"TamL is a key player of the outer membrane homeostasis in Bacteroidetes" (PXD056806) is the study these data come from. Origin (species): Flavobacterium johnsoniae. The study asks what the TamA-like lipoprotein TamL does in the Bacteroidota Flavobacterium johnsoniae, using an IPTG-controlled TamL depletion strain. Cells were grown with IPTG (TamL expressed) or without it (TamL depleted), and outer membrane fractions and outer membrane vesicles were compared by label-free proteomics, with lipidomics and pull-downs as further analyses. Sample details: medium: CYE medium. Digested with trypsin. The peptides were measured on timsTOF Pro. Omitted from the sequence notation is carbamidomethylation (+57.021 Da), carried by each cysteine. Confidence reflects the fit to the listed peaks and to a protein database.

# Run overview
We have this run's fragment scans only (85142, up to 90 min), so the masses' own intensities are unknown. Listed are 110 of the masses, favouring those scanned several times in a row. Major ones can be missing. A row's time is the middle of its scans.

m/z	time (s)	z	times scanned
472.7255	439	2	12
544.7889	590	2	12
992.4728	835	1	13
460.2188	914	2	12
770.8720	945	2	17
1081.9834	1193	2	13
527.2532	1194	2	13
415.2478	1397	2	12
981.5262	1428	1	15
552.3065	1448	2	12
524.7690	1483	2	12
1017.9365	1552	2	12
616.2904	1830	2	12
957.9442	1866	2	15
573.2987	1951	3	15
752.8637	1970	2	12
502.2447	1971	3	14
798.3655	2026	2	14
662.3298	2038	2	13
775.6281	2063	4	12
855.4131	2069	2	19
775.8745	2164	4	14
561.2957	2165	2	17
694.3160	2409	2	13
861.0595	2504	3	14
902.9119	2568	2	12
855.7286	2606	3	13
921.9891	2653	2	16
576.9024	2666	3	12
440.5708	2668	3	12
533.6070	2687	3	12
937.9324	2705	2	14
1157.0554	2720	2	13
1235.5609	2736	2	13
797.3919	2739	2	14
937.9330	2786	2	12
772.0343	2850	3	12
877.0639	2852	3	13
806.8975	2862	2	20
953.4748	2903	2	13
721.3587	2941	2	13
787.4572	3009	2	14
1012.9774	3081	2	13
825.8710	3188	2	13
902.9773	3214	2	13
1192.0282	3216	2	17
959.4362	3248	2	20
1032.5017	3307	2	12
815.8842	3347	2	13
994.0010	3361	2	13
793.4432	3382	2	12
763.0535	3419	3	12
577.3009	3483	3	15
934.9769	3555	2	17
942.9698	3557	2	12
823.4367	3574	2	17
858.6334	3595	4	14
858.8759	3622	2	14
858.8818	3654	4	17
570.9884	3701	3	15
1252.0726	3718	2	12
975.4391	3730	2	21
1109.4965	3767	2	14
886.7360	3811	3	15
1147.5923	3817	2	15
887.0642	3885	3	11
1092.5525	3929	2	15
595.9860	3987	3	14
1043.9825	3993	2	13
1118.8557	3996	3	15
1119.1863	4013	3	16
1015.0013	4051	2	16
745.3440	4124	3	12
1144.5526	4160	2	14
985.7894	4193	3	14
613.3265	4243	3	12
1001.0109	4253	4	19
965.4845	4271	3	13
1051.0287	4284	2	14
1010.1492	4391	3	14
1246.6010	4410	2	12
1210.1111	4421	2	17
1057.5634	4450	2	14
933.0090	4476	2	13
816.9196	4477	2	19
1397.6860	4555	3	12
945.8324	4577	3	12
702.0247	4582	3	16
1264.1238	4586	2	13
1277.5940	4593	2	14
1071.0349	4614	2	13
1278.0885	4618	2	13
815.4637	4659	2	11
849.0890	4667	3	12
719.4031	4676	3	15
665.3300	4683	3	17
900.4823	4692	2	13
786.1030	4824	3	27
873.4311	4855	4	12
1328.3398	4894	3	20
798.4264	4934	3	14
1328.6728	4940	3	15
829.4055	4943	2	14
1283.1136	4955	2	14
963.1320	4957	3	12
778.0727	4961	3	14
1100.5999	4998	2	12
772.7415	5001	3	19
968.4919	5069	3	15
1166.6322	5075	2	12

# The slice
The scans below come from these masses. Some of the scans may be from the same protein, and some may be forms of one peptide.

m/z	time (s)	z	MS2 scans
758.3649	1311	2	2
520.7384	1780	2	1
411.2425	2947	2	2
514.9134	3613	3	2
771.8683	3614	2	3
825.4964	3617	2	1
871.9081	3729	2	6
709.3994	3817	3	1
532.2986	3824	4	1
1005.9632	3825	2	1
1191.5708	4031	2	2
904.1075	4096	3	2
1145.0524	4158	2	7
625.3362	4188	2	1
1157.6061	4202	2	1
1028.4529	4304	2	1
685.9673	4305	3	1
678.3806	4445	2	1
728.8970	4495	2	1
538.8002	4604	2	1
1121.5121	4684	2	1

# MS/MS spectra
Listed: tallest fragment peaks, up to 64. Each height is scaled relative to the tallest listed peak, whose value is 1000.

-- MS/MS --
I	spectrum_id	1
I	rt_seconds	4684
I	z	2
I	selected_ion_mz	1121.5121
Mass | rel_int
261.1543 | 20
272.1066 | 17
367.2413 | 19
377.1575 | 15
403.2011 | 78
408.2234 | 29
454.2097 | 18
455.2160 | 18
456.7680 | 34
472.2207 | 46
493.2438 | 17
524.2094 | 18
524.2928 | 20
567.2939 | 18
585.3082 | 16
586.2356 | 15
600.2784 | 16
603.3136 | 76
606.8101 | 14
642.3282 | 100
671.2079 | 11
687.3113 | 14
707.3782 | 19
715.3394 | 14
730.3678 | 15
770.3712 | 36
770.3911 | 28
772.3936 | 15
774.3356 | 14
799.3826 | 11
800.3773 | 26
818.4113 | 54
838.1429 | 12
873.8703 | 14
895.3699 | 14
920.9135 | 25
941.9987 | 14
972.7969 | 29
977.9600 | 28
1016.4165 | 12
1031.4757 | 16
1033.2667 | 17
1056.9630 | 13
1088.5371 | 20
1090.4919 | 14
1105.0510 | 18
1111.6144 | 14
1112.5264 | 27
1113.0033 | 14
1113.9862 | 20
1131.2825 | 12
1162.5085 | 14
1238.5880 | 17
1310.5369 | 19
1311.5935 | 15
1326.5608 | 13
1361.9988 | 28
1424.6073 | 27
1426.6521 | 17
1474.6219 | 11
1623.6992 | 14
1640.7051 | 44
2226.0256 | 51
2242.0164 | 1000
Candidate: MSALSISQNDDYFQSFFNK
Conf.: 90%
Fragment annotation:
y2 +NK: 261.1543
y3 +F: 408.2234
y5 +SF: 642.3282
y6 +Q: 770.3911
y11: 1424.6073
b4: 403.2011
b6 +SI: 603.3136
b8 +SQ: 818.4113
b11 +NDD: 1162.5085
b3-H2O: 272.1066
b5-H2O: 472.2207
b6-H2O: 585.3082
prec-H2O++: 1112.5264
prec-NH3++: 1113.0033
prec: 2242.0164

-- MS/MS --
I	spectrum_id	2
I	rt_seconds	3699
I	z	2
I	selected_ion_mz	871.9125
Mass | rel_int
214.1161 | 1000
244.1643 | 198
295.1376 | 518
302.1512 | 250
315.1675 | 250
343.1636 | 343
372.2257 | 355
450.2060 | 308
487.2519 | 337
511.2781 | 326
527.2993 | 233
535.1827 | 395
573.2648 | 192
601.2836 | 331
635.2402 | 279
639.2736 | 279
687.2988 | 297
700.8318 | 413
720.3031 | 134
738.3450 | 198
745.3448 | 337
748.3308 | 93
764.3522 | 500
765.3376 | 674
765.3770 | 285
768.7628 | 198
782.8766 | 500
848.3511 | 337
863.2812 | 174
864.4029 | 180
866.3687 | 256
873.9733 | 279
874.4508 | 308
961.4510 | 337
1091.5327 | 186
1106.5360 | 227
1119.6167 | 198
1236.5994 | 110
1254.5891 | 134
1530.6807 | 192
Candidate: not identified

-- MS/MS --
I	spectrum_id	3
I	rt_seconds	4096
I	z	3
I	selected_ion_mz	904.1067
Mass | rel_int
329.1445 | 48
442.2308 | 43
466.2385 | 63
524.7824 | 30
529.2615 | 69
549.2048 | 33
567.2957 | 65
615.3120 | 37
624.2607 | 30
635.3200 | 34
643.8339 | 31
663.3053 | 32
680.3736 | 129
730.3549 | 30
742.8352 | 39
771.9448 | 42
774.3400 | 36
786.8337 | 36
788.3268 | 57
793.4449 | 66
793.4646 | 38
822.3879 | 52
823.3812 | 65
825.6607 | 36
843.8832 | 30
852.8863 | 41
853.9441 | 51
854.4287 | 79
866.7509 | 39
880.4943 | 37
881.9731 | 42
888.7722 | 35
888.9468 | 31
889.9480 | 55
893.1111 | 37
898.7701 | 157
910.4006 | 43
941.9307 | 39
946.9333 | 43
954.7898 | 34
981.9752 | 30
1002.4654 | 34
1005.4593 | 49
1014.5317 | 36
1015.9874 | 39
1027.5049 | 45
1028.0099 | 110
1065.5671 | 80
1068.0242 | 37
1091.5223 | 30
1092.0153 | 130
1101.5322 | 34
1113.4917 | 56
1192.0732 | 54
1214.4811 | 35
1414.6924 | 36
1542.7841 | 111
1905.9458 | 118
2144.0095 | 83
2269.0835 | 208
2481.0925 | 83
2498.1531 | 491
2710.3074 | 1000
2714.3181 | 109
Candidate: LVDNSEFEAYKEGYGQSLITGYAR
Conf.: 99%
Fragment annotation:
y4: 466.2385
y5 +T: 567.2957
y6 +I: 680.3736
y7 +L: 793.4646
y8 +S: 880.4943
y10 +GQ: 1065.5671
y13 +EGY: 1414.6924
y14 +K: 1542.7841
y16++ +AY: 888.9468
y17 +E: 1905.9458
y19++ +EF: 1091.5223
y20 +S: 2269.0835
y21++ +N: 1192.0732
y22 +D: 2498.1531
b4: 442.2308
b5 +S: 529.2615
b9: 1005.4593
b14++: 823.3812
b18++: 1015.9874
b19 +I: 2144.0095
y10-NH3++: 524.7824
y22-NH3: 2481.0925
prec: 2710.3074
internal-VDN: 329.1445

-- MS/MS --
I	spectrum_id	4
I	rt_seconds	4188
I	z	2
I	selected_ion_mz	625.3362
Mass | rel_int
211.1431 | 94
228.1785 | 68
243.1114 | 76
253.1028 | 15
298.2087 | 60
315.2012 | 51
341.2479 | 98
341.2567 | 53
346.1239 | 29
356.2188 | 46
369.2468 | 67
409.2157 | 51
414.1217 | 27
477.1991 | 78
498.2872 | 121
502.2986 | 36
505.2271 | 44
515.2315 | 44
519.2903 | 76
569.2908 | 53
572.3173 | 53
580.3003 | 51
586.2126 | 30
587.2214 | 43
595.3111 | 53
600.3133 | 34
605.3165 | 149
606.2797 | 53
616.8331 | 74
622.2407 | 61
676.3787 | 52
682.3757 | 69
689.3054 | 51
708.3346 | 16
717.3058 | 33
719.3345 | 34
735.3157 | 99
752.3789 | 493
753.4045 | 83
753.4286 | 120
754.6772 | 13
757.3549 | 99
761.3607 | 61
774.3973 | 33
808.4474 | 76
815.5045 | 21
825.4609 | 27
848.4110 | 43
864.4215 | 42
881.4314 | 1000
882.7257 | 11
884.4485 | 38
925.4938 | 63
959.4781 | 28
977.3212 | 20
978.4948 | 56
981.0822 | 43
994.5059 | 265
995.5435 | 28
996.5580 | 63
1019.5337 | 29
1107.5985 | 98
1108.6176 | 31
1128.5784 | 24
Candidate: AALIEFETDLK
Conf.: 99%
Fragment annotation:
y5: 605.3165
y6 +F: 752.3789
y7 +E: 881.4314
y8 +I: 994.5059
y9 +L: 1107.5985
b4: 369.2468
b5 +E: 498.2872
b7 +FE: 774.3973
prec-NH3++: 616.8331
internal-ALI: 298.2087
internal-ETD: 346.1239
internal-LIE: 356.2188

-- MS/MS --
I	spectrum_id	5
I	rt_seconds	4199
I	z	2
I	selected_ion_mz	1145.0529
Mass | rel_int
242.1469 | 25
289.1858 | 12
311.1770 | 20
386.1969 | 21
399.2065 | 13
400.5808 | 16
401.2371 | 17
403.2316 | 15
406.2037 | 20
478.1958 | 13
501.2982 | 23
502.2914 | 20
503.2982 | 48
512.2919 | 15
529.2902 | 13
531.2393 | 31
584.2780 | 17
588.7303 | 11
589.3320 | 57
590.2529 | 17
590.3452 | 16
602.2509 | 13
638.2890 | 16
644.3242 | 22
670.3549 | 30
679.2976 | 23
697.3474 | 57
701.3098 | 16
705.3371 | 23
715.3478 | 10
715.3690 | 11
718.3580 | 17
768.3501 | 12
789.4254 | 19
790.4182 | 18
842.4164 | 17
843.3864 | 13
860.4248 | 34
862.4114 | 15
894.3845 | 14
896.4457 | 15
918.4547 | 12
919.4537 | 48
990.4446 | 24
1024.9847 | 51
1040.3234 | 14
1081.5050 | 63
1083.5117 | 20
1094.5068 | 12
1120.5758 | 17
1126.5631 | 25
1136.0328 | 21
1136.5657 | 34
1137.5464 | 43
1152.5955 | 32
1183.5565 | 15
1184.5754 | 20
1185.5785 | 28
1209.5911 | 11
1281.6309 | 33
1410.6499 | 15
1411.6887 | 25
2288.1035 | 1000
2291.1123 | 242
Candidate: unassigned
Seems to contain ions of: IQSSIDAYESLYEAESVNAAK, charge 2, m/z 1144.55; its peaks: y3 289.1858, y4 403.2316, y6 589.3320, b6 644.3242, y9 918.4547, b10 1094.5068, y12 1281.6309

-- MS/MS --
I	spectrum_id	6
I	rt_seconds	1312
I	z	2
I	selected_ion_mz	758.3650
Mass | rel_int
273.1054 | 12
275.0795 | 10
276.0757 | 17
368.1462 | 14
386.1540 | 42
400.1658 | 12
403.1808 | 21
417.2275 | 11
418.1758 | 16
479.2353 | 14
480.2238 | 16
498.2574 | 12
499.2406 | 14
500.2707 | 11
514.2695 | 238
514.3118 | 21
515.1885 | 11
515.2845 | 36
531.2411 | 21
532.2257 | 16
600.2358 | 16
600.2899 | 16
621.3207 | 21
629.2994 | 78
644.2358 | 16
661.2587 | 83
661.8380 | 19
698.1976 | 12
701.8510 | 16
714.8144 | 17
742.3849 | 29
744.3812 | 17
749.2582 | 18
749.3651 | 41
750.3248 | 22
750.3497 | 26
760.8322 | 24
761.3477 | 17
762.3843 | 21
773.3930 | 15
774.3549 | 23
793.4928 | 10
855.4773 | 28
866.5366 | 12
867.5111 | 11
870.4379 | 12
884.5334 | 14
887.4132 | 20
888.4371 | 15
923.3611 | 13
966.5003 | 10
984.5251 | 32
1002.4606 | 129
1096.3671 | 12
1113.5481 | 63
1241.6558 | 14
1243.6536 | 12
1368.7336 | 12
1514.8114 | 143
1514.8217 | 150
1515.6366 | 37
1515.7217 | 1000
Candidate: NCKEEILDPQNR
Conf.: 99%
Fragment annotation:
y3 +QNR: 417.2275
y4 +P: 514.2695
y5 +D: 629.2994
y6 +L: 742.3849
y7 +I: 855.4773
y8 +E: 984.5251
y9 +E: 1113.5481
y10 +K: 1241.6558
y10++: 621.3207
b2 +NC: 275.0795
b3 +K: 403.1808
b4 +E: 532.2257
b5 +E: 661.2587
b6 +I: 774.3549
b7 +L: 887.4132
b8 +D: 1002.4606
y8-H2O: 966.5003
b3-NH3: 386.1540
b4-NH3: 515.1885
b5-NH3: 644.2358
prec-H2O++: 749.3651
prec: 1515.7217
internal-CKE-H2O: 400.1658
internal-CKE: 418.1758
internal-KEEI: 500.2707

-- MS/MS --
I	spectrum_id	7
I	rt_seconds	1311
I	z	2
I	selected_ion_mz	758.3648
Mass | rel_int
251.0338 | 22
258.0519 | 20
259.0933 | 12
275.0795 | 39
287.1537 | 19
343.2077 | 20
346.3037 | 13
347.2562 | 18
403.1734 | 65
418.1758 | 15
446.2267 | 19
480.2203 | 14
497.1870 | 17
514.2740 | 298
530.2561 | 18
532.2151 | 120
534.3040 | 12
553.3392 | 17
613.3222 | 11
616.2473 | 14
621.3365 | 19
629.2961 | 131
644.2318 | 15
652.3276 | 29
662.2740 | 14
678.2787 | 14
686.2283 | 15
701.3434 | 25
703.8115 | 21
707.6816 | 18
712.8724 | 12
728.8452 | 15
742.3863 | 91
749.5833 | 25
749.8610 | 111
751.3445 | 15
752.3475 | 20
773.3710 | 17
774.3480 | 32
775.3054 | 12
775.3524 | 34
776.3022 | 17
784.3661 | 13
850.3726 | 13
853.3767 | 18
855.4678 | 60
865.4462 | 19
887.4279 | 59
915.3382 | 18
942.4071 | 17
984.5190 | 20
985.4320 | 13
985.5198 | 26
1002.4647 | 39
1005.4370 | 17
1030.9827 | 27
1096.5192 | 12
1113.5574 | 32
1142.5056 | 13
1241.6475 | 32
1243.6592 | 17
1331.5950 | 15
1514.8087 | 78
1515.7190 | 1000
Same precursor as scan 6 and at about the same time. Recurring here: that scan's b8, y4, y5, y6, y7, y8, y9 and y10.
Candidate: NCKEEILDPQNR
Conf.: 99%
Fragment annotation:
y4: 514.2740
y5 +D: 629.2961
y6 +L: 742.3863
y7 +I: 855.4678
y8 +E: 984.5190
y9 +E: 1113.5574
y10 +K: 1241.6475
y10++: 621.3365
y11++ +C: 701.3434
b2 +NC: 275.0795
b3 +K: 403.1734
b4 +E: 532.2151
b6 +EI: 774.3480
b7 +L: 887.4279
b8 +D: 1002.4647
y9-NH3: 1096.5192
b2-NH3: 258.0519
b5-NH3: 644.2318
b8-NH3: 985.4320
prec-NH3++: 749.8610
prec: 1515.7190
internal-EE: 259.0933
internal-CKE: 418.1758

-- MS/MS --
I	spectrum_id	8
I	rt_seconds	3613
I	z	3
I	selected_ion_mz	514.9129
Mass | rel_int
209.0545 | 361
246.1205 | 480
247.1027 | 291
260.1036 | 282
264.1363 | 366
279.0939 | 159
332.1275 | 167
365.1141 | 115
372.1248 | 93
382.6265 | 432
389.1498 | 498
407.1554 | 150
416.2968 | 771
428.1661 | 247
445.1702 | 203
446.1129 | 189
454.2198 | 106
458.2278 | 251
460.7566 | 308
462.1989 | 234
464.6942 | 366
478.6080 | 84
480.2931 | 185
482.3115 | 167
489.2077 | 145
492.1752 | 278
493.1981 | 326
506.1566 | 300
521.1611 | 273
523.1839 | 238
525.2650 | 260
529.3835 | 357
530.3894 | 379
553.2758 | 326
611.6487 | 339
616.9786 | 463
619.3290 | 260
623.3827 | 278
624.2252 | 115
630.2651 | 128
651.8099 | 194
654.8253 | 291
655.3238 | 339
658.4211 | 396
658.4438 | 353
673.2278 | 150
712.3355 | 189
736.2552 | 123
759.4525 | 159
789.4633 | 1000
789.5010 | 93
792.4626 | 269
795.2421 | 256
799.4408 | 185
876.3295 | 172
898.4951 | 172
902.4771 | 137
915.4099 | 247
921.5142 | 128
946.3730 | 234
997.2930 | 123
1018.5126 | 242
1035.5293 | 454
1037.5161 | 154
Candidate: TDQYDMMEIIKR
Conf.: 99%
Fragment annotation:
y3 +IKR: 416.2968
y4 +I: 529.3835
y5 +E: 658.4211
y6 +M: 789.4633
y7++ +M: 460.7566
y8 +D: 1035.5293
y8-NH3: 1018.5126
y10-H2O++: 654.8253
y10-NH3++: 655.3238
y11-H2O++: 712.3355
b6-H2O: 736.2552
internal-DQY: 407.1554

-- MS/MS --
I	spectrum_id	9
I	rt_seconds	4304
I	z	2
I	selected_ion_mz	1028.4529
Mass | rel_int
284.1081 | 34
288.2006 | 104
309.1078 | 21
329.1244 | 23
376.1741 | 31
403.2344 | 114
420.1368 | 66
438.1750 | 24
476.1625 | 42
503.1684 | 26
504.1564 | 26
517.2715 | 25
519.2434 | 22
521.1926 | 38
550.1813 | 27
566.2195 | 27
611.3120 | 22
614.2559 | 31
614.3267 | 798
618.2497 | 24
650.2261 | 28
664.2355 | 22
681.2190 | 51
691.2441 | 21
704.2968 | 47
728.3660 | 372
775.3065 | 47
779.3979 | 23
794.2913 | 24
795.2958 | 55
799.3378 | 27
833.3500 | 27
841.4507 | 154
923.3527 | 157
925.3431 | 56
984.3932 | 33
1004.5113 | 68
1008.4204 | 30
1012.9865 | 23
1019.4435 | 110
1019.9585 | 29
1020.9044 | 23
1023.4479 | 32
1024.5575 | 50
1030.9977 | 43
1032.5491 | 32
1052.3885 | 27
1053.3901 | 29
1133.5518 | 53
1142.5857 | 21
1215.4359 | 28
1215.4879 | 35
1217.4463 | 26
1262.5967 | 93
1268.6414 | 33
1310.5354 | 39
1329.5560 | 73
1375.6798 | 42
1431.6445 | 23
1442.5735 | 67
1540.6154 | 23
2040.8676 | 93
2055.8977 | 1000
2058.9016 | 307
Candidate: MCQTCLEEYLNPNDIR
Conf.: 99%
Fragment annotation:
y2 +IR: 288.2006
y3 +D: 403.2344
y4 +N: 517.2715
y5 +P: 614.3267
y6 +N: 728.3660
y7 +L: 841.4507
y8 +Y: 1004.5113
y9 +E: 1133.5518
y10 +E: 1262.5967
y11 +L: 1375.6798
b3 +MCQ: 420.1368
b4 +T: 521.1926
b5 +C: 681.2190
b6 +L: 794.2913
b7 +E: 923.3527
b8 +E: 1052.3885
b9 +Y: 1215.4359
b11 +LN: 1442.5735
b4-H2O: 503.1684
b4-NH3: 504.1564
b10-H2O: 1310.5354
prec-H2O++: 1019.4435
prec: 2055.8977
b8 isotope: 1053.3901

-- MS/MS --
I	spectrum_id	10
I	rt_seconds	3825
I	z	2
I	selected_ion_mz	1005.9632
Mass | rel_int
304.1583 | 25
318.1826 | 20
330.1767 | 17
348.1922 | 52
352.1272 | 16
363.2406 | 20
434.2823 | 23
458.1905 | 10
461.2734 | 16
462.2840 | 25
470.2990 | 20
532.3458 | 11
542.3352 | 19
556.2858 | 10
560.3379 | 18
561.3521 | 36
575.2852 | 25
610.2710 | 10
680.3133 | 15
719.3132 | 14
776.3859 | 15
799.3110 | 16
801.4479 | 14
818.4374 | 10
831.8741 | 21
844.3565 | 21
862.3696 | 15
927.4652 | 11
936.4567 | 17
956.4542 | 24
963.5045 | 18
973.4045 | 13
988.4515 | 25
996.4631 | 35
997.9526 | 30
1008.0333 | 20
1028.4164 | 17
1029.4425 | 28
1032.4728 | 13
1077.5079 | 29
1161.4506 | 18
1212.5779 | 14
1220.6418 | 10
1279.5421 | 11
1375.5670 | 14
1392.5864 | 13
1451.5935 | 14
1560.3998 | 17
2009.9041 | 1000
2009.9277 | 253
Candidate: FTVIVGNSYGAGNYAMCGK with an M+2 precursor
Conf.: 55%
Also possible: FTVIVGNSYGAGN(+0.98)YAMCGK with an M+1 precursor - 25%; FTVIVGN(+0.98)SYGAGNYAMCGK with an M+1 precursor - 5%
The 1 Da shift has two readings: isotope or deamidation.
Fragment annotation for the first candidate:
y10: 1028.4164
y13 +NSY: 1392.5864
b3 +FTV: 348.1922
b4 +I: 461.2734
b5 +V: 560.3379
b8 +GNS: 818.4374
y13-NH3: 1375.5670
b3-H2O: 330.1767
b5-H2O: 542.3352
b9-H2O: 963.5045
a5: 532.3458
prec-NH3++: 996.4631

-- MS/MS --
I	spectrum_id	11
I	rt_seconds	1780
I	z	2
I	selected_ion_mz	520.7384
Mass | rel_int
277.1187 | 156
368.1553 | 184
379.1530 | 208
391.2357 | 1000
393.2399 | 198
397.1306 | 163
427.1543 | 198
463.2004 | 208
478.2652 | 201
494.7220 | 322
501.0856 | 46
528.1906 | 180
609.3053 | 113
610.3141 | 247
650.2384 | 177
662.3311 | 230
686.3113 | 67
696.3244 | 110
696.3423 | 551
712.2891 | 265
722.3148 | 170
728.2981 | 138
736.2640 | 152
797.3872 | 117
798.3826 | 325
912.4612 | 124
Candidate: ENTSMSPFK
Conf.: 99%
Fragment annotation:
y3 +PFK: 391.2357
y4 +S: 478.2652
y5 +M: 609.3053
y6 +S: 696.3423
y7 +T: 797.3872
b6: 650.2384
internal-MSPF: 463.2004

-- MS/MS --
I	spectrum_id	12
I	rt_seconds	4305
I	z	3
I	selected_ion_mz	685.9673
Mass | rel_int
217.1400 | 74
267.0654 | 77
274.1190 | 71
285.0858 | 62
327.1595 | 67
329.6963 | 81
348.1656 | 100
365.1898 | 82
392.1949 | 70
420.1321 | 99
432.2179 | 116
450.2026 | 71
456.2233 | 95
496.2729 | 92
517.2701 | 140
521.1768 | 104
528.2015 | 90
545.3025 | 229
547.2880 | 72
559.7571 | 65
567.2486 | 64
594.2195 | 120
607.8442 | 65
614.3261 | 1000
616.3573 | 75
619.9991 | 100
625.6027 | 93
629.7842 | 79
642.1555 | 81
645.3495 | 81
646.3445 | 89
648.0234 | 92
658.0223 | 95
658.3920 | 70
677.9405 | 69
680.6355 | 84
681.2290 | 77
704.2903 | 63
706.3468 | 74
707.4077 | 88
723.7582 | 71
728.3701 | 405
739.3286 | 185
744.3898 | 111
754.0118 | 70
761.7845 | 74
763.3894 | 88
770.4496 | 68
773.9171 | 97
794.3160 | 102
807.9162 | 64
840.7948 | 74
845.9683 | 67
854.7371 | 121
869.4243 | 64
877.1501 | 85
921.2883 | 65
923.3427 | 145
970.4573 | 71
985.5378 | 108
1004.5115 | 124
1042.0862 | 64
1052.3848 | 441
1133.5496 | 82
Same neutral mass as scan 9, in a different charge state and at about the same time. Shared peaks include scan 9's b3, b7, b8, y4, y5, y6, y8 and y9.
Candidate: MCQTCLEEYLNPNDIR
Conf.: 90%
Fragment annotation:
y4: 517.2701
y5 +P: 614.3261
y6 +N: 728.3701
y8 +YL: 1004.5115
y9 +E: 1133.5496
b3 +MCQ: 420.1321
b4 +T: 521.1768
b7 +CLE: 923.3427
b8 +E: 1052.3848

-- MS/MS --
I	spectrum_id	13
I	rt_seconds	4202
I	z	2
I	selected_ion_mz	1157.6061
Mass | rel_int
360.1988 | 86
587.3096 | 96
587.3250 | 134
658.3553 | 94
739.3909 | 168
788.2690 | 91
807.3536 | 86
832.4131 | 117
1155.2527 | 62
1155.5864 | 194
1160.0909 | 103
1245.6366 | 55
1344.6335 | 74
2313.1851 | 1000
Candidate: SQLNSLLMQSNAGIAQANIQGR
Conf.: 60%
Fragment annotation:
y3 +QGR: 360.1988
y5 +NI: 587.3250
y6 +A: 658.3553
b13: 1344.6335
b7-NH3: 739.3909

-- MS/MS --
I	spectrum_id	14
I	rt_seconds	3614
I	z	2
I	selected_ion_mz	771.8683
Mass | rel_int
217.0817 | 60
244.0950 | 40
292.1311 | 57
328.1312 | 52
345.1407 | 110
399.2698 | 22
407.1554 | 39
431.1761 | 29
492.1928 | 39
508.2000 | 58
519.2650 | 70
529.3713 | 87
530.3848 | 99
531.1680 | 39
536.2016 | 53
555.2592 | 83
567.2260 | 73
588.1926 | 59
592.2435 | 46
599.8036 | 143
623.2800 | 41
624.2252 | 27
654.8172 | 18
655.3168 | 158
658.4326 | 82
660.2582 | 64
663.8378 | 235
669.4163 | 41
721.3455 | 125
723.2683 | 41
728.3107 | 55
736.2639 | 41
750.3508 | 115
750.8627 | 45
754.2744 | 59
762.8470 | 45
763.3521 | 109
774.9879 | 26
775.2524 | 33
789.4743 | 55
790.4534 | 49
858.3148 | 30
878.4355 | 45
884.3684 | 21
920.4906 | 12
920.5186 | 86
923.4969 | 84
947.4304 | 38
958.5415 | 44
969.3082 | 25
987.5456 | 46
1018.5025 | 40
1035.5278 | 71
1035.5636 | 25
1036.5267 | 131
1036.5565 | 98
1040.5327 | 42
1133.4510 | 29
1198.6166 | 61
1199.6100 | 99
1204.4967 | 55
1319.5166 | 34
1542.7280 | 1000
Same neutral mass as scan 8, in a different charge state and at about the same time. Shared peaks include scan 8's y5, y6 and y8.
Candidate: TDQYDMMEIIKR
Conf.: 99%
Fragment annotation:
y5: 658.4326
y6 +M: 789.4743
y7 +M: 920.5186
y8 +D: 1035.5278
y9 +Y: 1198.6166
y9++: 599.8036
y10++ +Q: 663.8378
y11++ +D: 721.3455
b2 +TD: 217.0817
b3 +Q: 345.1407
b4 +Y: 508.2000
b6 +DM: 754.2744
y3-NH3: 399.2698
y8-NH3: 1018.5025
y10-H2O++: 654.8172
y10-NH3++: 655.3168
b6-H2O: 736.2639
prec-NH3++: 763.3521
prec: 1542.7280
internal-DQY: 407.1554

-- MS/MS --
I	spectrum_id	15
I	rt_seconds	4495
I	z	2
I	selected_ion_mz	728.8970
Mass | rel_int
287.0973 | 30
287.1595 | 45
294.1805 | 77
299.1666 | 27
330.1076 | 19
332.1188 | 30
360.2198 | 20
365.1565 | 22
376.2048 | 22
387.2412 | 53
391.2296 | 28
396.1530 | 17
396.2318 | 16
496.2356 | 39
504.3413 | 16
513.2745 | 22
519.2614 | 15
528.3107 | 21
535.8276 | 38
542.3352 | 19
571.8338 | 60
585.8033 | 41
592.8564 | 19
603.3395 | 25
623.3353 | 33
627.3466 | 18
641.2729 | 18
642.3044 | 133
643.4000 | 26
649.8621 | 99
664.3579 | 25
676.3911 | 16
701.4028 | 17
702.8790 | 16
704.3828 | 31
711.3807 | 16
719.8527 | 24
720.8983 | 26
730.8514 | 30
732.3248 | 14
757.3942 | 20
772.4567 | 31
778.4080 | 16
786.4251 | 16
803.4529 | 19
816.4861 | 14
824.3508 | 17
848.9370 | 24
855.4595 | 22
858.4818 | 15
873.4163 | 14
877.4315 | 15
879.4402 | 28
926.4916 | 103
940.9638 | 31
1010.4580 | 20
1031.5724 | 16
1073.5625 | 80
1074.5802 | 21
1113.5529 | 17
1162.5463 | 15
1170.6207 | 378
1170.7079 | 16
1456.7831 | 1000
Candidate: SAKPFAVLFSDFK
Conf.: 99%
Fragment annotation:
y2 +FK: 294.1805
y4 +SD: 496.2356
y7 +VLF: 855.4595
y8 +A: 926.4916
y9 +F: 1073.5625
y10 +P: 1170.6207
y10++: 585.8033
y11++ +K: 649.8621
b7: 701.4028
b5-H2O: 513.2745
b10-NH3: 1031.5724
prec: 1456.7831

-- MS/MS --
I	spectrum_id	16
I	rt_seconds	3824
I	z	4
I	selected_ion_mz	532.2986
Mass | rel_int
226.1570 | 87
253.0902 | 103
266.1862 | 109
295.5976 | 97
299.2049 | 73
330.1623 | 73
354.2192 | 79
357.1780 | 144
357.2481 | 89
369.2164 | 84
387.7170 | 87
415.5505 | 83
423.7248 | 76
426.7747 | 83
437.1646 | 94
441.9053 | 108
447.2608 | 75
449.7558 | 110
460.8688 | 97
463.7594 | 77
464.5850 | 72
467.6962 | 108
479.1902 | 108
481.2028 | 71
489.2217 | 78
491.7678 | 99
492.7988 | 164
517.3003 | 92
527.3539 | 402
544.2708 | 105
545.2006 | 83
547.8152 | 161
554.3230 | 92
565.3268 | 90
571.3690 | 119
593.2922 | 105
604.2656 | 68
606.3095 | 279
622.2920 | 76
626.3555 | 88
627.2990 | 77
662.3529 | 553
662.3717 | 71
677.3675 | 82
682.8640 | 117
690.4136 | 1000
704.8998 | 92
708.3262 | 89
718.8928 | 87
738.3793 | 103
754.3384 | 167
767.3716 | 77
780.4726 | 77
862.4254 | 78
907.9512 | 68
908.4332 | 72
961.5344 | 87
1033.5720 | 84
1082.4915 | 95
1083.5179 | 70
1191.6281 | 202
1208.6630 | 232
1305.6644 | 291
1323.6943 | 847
Candidate: IKAEKPALDQNDIYGILPK
Conf.: 90%
Fragment annotation:
y3 +LPK: 357.2481
y5 +GI: 527.3539
y6 +Y: 690.4136
b10++: 547.8152
b11 +N: 1208.6630
b12 +D: 1323.6943
b12++: 662.3529
b12+++: 441.9053
b13++ +I: 718.8928
y2-H2O: 226.1570
b11-NH3: 1191.6281
b12-H2O: 1305.6644
internal-LDQ: 357.1780
internal-IYGI: 447.2608

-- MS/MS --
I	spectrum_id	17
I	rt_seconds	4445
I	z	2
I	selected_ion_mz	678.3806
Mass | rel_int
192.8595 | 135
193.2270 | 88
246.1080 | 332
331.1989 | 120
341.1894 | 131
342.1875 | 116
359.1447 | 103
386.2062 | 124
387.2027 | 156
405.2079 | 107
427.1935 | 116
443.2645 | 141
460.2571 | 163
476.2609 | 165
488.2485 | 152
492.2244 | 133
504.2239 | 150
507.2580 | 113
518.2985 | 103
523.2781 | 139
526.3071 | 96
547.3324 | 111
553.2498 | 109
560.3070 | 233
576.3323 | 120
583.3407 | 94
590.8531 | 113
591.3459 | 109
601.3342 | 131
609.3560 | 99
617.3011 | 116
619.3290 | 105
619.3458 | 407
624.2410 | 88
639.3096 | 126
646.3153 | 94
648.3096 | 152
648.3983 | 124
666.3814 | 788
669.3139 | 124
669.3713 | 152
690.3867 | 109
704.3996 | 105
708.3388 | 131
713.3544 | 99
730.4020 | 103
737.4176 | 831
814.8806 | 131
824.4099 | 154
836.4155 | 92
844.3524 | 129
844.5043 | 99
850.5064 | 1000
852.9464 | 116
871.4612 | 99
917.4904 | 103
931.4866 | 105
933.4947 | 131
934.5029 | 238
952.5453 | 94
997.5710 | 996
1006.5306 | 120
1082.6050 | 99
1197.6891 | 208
Candidate: TGSIFLAGSYLVK
Conf.: 99%
Fragment annotation:
y5: 609.3560
y6 +G: 666.3814
y7 +A: 737.4176
y8 +L: 850.5064
y9 +F: 997.5710
y11 +SI: 1197.6891
b3 +TGS: 246.1080
b6 +IFL: 619.3458
b7 +A: 690.3867
y5-H2O: 591.3459
b5-H2O: 488.2485
b6-H2O: 601.3342
prec-H2O++: 669.3713

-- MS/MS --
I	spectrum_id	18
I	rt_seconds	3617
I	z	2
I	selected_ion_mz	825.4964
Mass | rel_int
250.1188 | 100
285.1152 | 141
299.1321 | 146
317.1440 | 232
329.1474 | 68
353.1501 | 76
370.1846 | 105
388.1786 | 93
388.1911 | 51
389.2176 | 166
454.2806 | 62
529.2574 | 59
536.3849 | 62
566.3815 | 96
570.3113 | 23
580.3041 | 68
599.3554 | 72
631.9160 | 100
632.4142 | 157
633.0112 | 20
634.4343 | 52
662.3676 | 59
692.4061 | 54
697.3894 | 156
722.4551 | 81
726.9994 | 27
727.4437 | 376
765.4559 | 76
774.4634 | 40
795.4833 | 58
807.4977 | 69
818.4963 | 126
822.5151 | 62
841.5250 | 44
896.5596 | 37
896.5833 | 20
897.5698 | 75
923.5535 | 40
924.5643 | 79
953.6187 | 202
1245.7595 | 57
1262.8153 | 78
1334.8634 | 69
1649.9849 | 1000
Candidate: STQAPIVILPIKNQK
Conf.: 90%
Fragment annotation:
y3 +NQK: 389.2176
y6 +PIK: 727.4437
y8 +IL: 953.6187
y11 +PIV: 1262.8153
y11++: 631.9160
b3 +STQ: 317.1440
b4 +A: 388.1786
b7 +PIV: 697.3894
b9 +IL: 923.5535
b3-H2O: 299.1321
b6-H2O: 580.3041
prec: 1649.9849

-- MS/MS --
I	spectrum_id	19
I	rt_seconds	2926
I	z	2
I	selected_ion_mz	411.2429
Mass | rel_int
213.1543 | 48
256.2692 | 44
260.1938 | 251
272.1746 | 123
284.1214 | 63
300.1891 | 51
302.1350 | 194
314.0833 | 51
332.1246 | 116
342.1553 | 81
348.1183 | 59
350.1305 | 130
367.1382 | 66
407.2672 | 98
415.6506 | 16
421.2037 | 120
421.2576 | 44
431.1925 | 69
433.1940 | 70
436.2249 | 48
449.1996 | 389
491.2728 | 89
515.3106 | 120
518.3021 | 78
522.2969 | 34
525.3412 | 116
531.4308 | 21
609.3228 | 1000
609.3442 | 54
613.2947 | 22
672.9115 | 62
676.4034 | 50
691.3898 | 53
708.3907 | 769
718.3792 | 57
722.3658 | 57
Candidate: IVSDFLK
Conf.: 98%
Fragment annotation:
y2 +LK: 260.1938
y3 +F: 407.2672
y4 +D: 522.2969
y5 +S: 609.3228
y6 +V: 708.3907
b3 +IVS: 300.1891
internal-VSD-H2O: 284.1214
internal-VSD: 302.1350
internal-VSDF: 449.1996

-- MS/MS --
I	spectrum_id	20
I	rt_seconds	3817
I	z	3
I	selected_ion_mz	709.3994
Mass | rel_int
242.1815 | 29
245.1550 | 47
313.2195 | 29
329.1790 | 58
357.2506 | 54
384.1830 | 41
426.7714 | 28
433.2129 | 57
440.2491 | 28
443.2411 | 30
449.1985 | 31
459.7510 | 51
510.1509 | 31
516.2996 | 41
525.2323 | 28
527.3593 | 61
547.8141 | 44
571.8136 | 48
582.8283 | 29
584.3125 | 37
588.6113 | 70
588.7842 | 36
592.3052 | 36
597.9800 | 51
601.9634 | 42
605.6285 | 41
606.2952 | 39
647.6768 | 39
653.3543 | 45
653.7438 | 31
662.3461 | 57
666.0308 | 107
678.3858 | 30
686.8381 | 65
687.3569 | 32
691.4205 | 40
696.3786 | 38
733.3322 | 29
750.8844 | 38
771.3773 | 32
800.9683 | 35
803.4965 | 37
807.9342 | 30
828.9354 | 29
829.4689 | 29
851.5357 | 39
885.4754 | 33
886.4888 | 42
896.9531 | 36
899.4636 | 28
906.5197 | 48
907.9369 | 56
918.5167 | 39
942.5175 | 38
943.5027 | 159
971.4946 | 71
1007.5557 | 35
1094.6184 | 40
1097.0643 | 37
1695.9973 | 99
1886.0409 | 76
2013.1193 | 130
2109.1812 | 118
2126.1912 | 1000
The same neutral mass as scan 16, in a different charge state and at about the same time. Shared peaks include that scan's b10++, b12++, y3 and y5.
Candidate: IKAEKPALDQNDIYGILPK
Conf.: 99%
Fragment annotation:
y3 +LPK: 357.2506
y5 +GI: 527.3593
y7 +IY: 803.4965
y8 +D: 918.5167
y18: 2013.1193
b3 +IKA: 313.2195
b8: 851.5357
b10 +DQ: 1094.6184
b10++: 547.8141
b12++ +ND: 662.3461
b15++ +IYG: 828.9354
b16++ +I: 885.4754
y10-H2O++: 571.8136
b12-H2O++: 653.3543
prec: 2126.1912

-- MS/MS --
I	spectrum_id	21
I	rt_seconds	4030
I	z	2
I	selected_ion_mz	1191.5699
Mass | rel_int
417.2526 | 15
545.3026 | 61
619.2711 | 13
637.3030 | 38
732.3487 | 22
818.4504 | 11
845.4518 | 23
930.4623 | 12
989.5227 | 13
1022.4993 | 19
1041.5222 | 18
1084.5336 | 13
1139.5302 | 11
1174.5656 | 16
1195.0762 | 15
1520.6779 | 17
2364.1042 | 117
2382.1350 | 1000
Candidate: NTSGYLLLCDGSNNQTVQELR
Conf.: 90%
Fragment annotation:
y3 +ELR: 417.2526
y4 +Q: 545.3026
y13: 1520.6779
y16++ +LLL: 930.4623
b9: 1022.4993
y9-NH3: 1084.5336
b6-NH3: 619.2711
b7-NH3: 732.3487
b8-NH3: 845.4518
prec: 2382.1350

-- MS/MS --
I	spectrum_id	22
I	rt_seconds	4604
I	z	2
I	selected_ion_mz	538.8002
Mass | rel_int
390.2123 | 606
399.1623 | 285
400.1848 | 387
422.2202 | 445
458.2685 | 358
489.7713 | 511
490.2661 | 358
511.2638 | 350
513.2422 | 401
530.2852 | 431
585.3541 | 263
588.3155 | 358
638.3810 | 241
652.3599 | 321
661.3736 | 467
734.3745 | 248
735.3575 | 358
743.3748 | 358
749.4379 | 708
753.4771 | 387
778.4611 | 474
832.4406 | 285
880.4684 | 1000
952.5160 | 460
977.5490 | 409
Candidate: VPMFLVWGK
Conf.: 98%
Fragment annotation:
y3 +WGK: 390.2123
y6 +FLV: 749.4379
y7 +M: 880.4684
b5: 588.3155
prec-NH3++: 530.2852

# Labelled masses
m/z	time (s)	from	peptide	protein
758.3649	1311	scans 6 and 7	NCKEEILDPQNR	Carbamoyltransferase (A5FCZ2)
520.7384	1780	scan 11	ENTSMSPFK	Carbamoyltransferase (A5FCZ2)
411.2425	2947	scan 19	IVSDFLK	Carbamoyltransferase (A5FCZ2)
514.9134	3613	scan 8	TDQYDMMEIIKR	Acetyl-CoA carboxylase, carboxyltransferase component (A0A1M7BET7)
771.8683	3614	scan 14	TDQYDMMEIIKR	Acetyl-CoA carboxylase, carboxyltransferase component (A0A1M7BET7)
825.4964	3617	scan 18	STQAPIVILPIKNQK	Carbamoyltransferase (A5FCZ2)
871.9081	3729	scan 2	no label	-
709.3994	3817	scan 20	IKAEKPALDQNDIYGILPK	Acetyl-CoA carboxylase, carboxyltransferase component (A0A1M7BET7)
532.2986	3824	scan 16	IKAEKPALDQNDIYGILPK	Acetyl-CoA carboxylase, carboxyltransferase component (A0A1M7BET7)
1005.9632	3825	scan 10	FTVIVGNSYGAGNYAMCGK with an M+2 precursor (uncertain)	Acetyl-CoA carboxylase, carboxyltransferase component (A0A1M7BET7)
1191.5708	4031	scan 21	NTSGYLLLCDGSNNQTVQELR	Carbamoyltransferase (A5FCZ2)
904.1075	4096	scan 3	LVDNSEFEAYKEGYGQSLITGYAR	Acetyl-CoA carboxylase, carboxyltransferase component (A0A1M7BET7)
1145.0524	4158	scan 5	no label	-
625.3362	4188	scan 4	AALIEFETDLK	RND family efflux transporter, MFP subunit (A0A1M5UNT3)
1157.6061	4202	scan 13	SQLNSLLMQSNAGIAQANIQGR (uncertain)	histidine kinase (A0A1M5V9W5), if the peptide is right
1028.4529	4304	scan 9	MCQTCLEEYLNPNDIR	Carbamoyltransferase (A5FCZ2)
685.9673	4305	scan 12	MCQTCLEEYLNPNDIR	Carbamoyltransferase (A5FCZ2)
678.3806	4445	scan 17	TGSIFLAGSYLVK	Acetyl-CoA carboxylase, carboxyltransferase component (A0A1M7BET7)
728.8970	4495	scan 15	SAKPFAVLFSDFK	Carbamoyltransferase (A5FCZ2)
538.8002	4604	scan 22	VPMFLVWGK	histidine kinase (A0A1M5V9W5)
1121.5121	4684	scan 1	MSALSISQNDDYFQSFFNK	Carbamoyltransferase (A5FCZ2)

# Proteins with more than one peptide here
- Scans 1, 6, 7, 9, 11, 12, 15, 18, 19 and 21: 8 peptides of Carbamoyltransferase (Fjoh_3910, A5FCZ2). These scans cover residues 111-122, 149-173, 223-243, 249-261, 279-293, 475-481 and 565-583 of its 756 residues.
- Scans 3, 8, 10, 14, 16, 17 and 20: 5 peptides of Acetyl-CoA carboxylase, carboxyltransferase component (SAMN05444388_105291, A0A1M7BET7). These scans cover residues 200-212, 269-287, 290-325 and 415-433 of its 542 residues.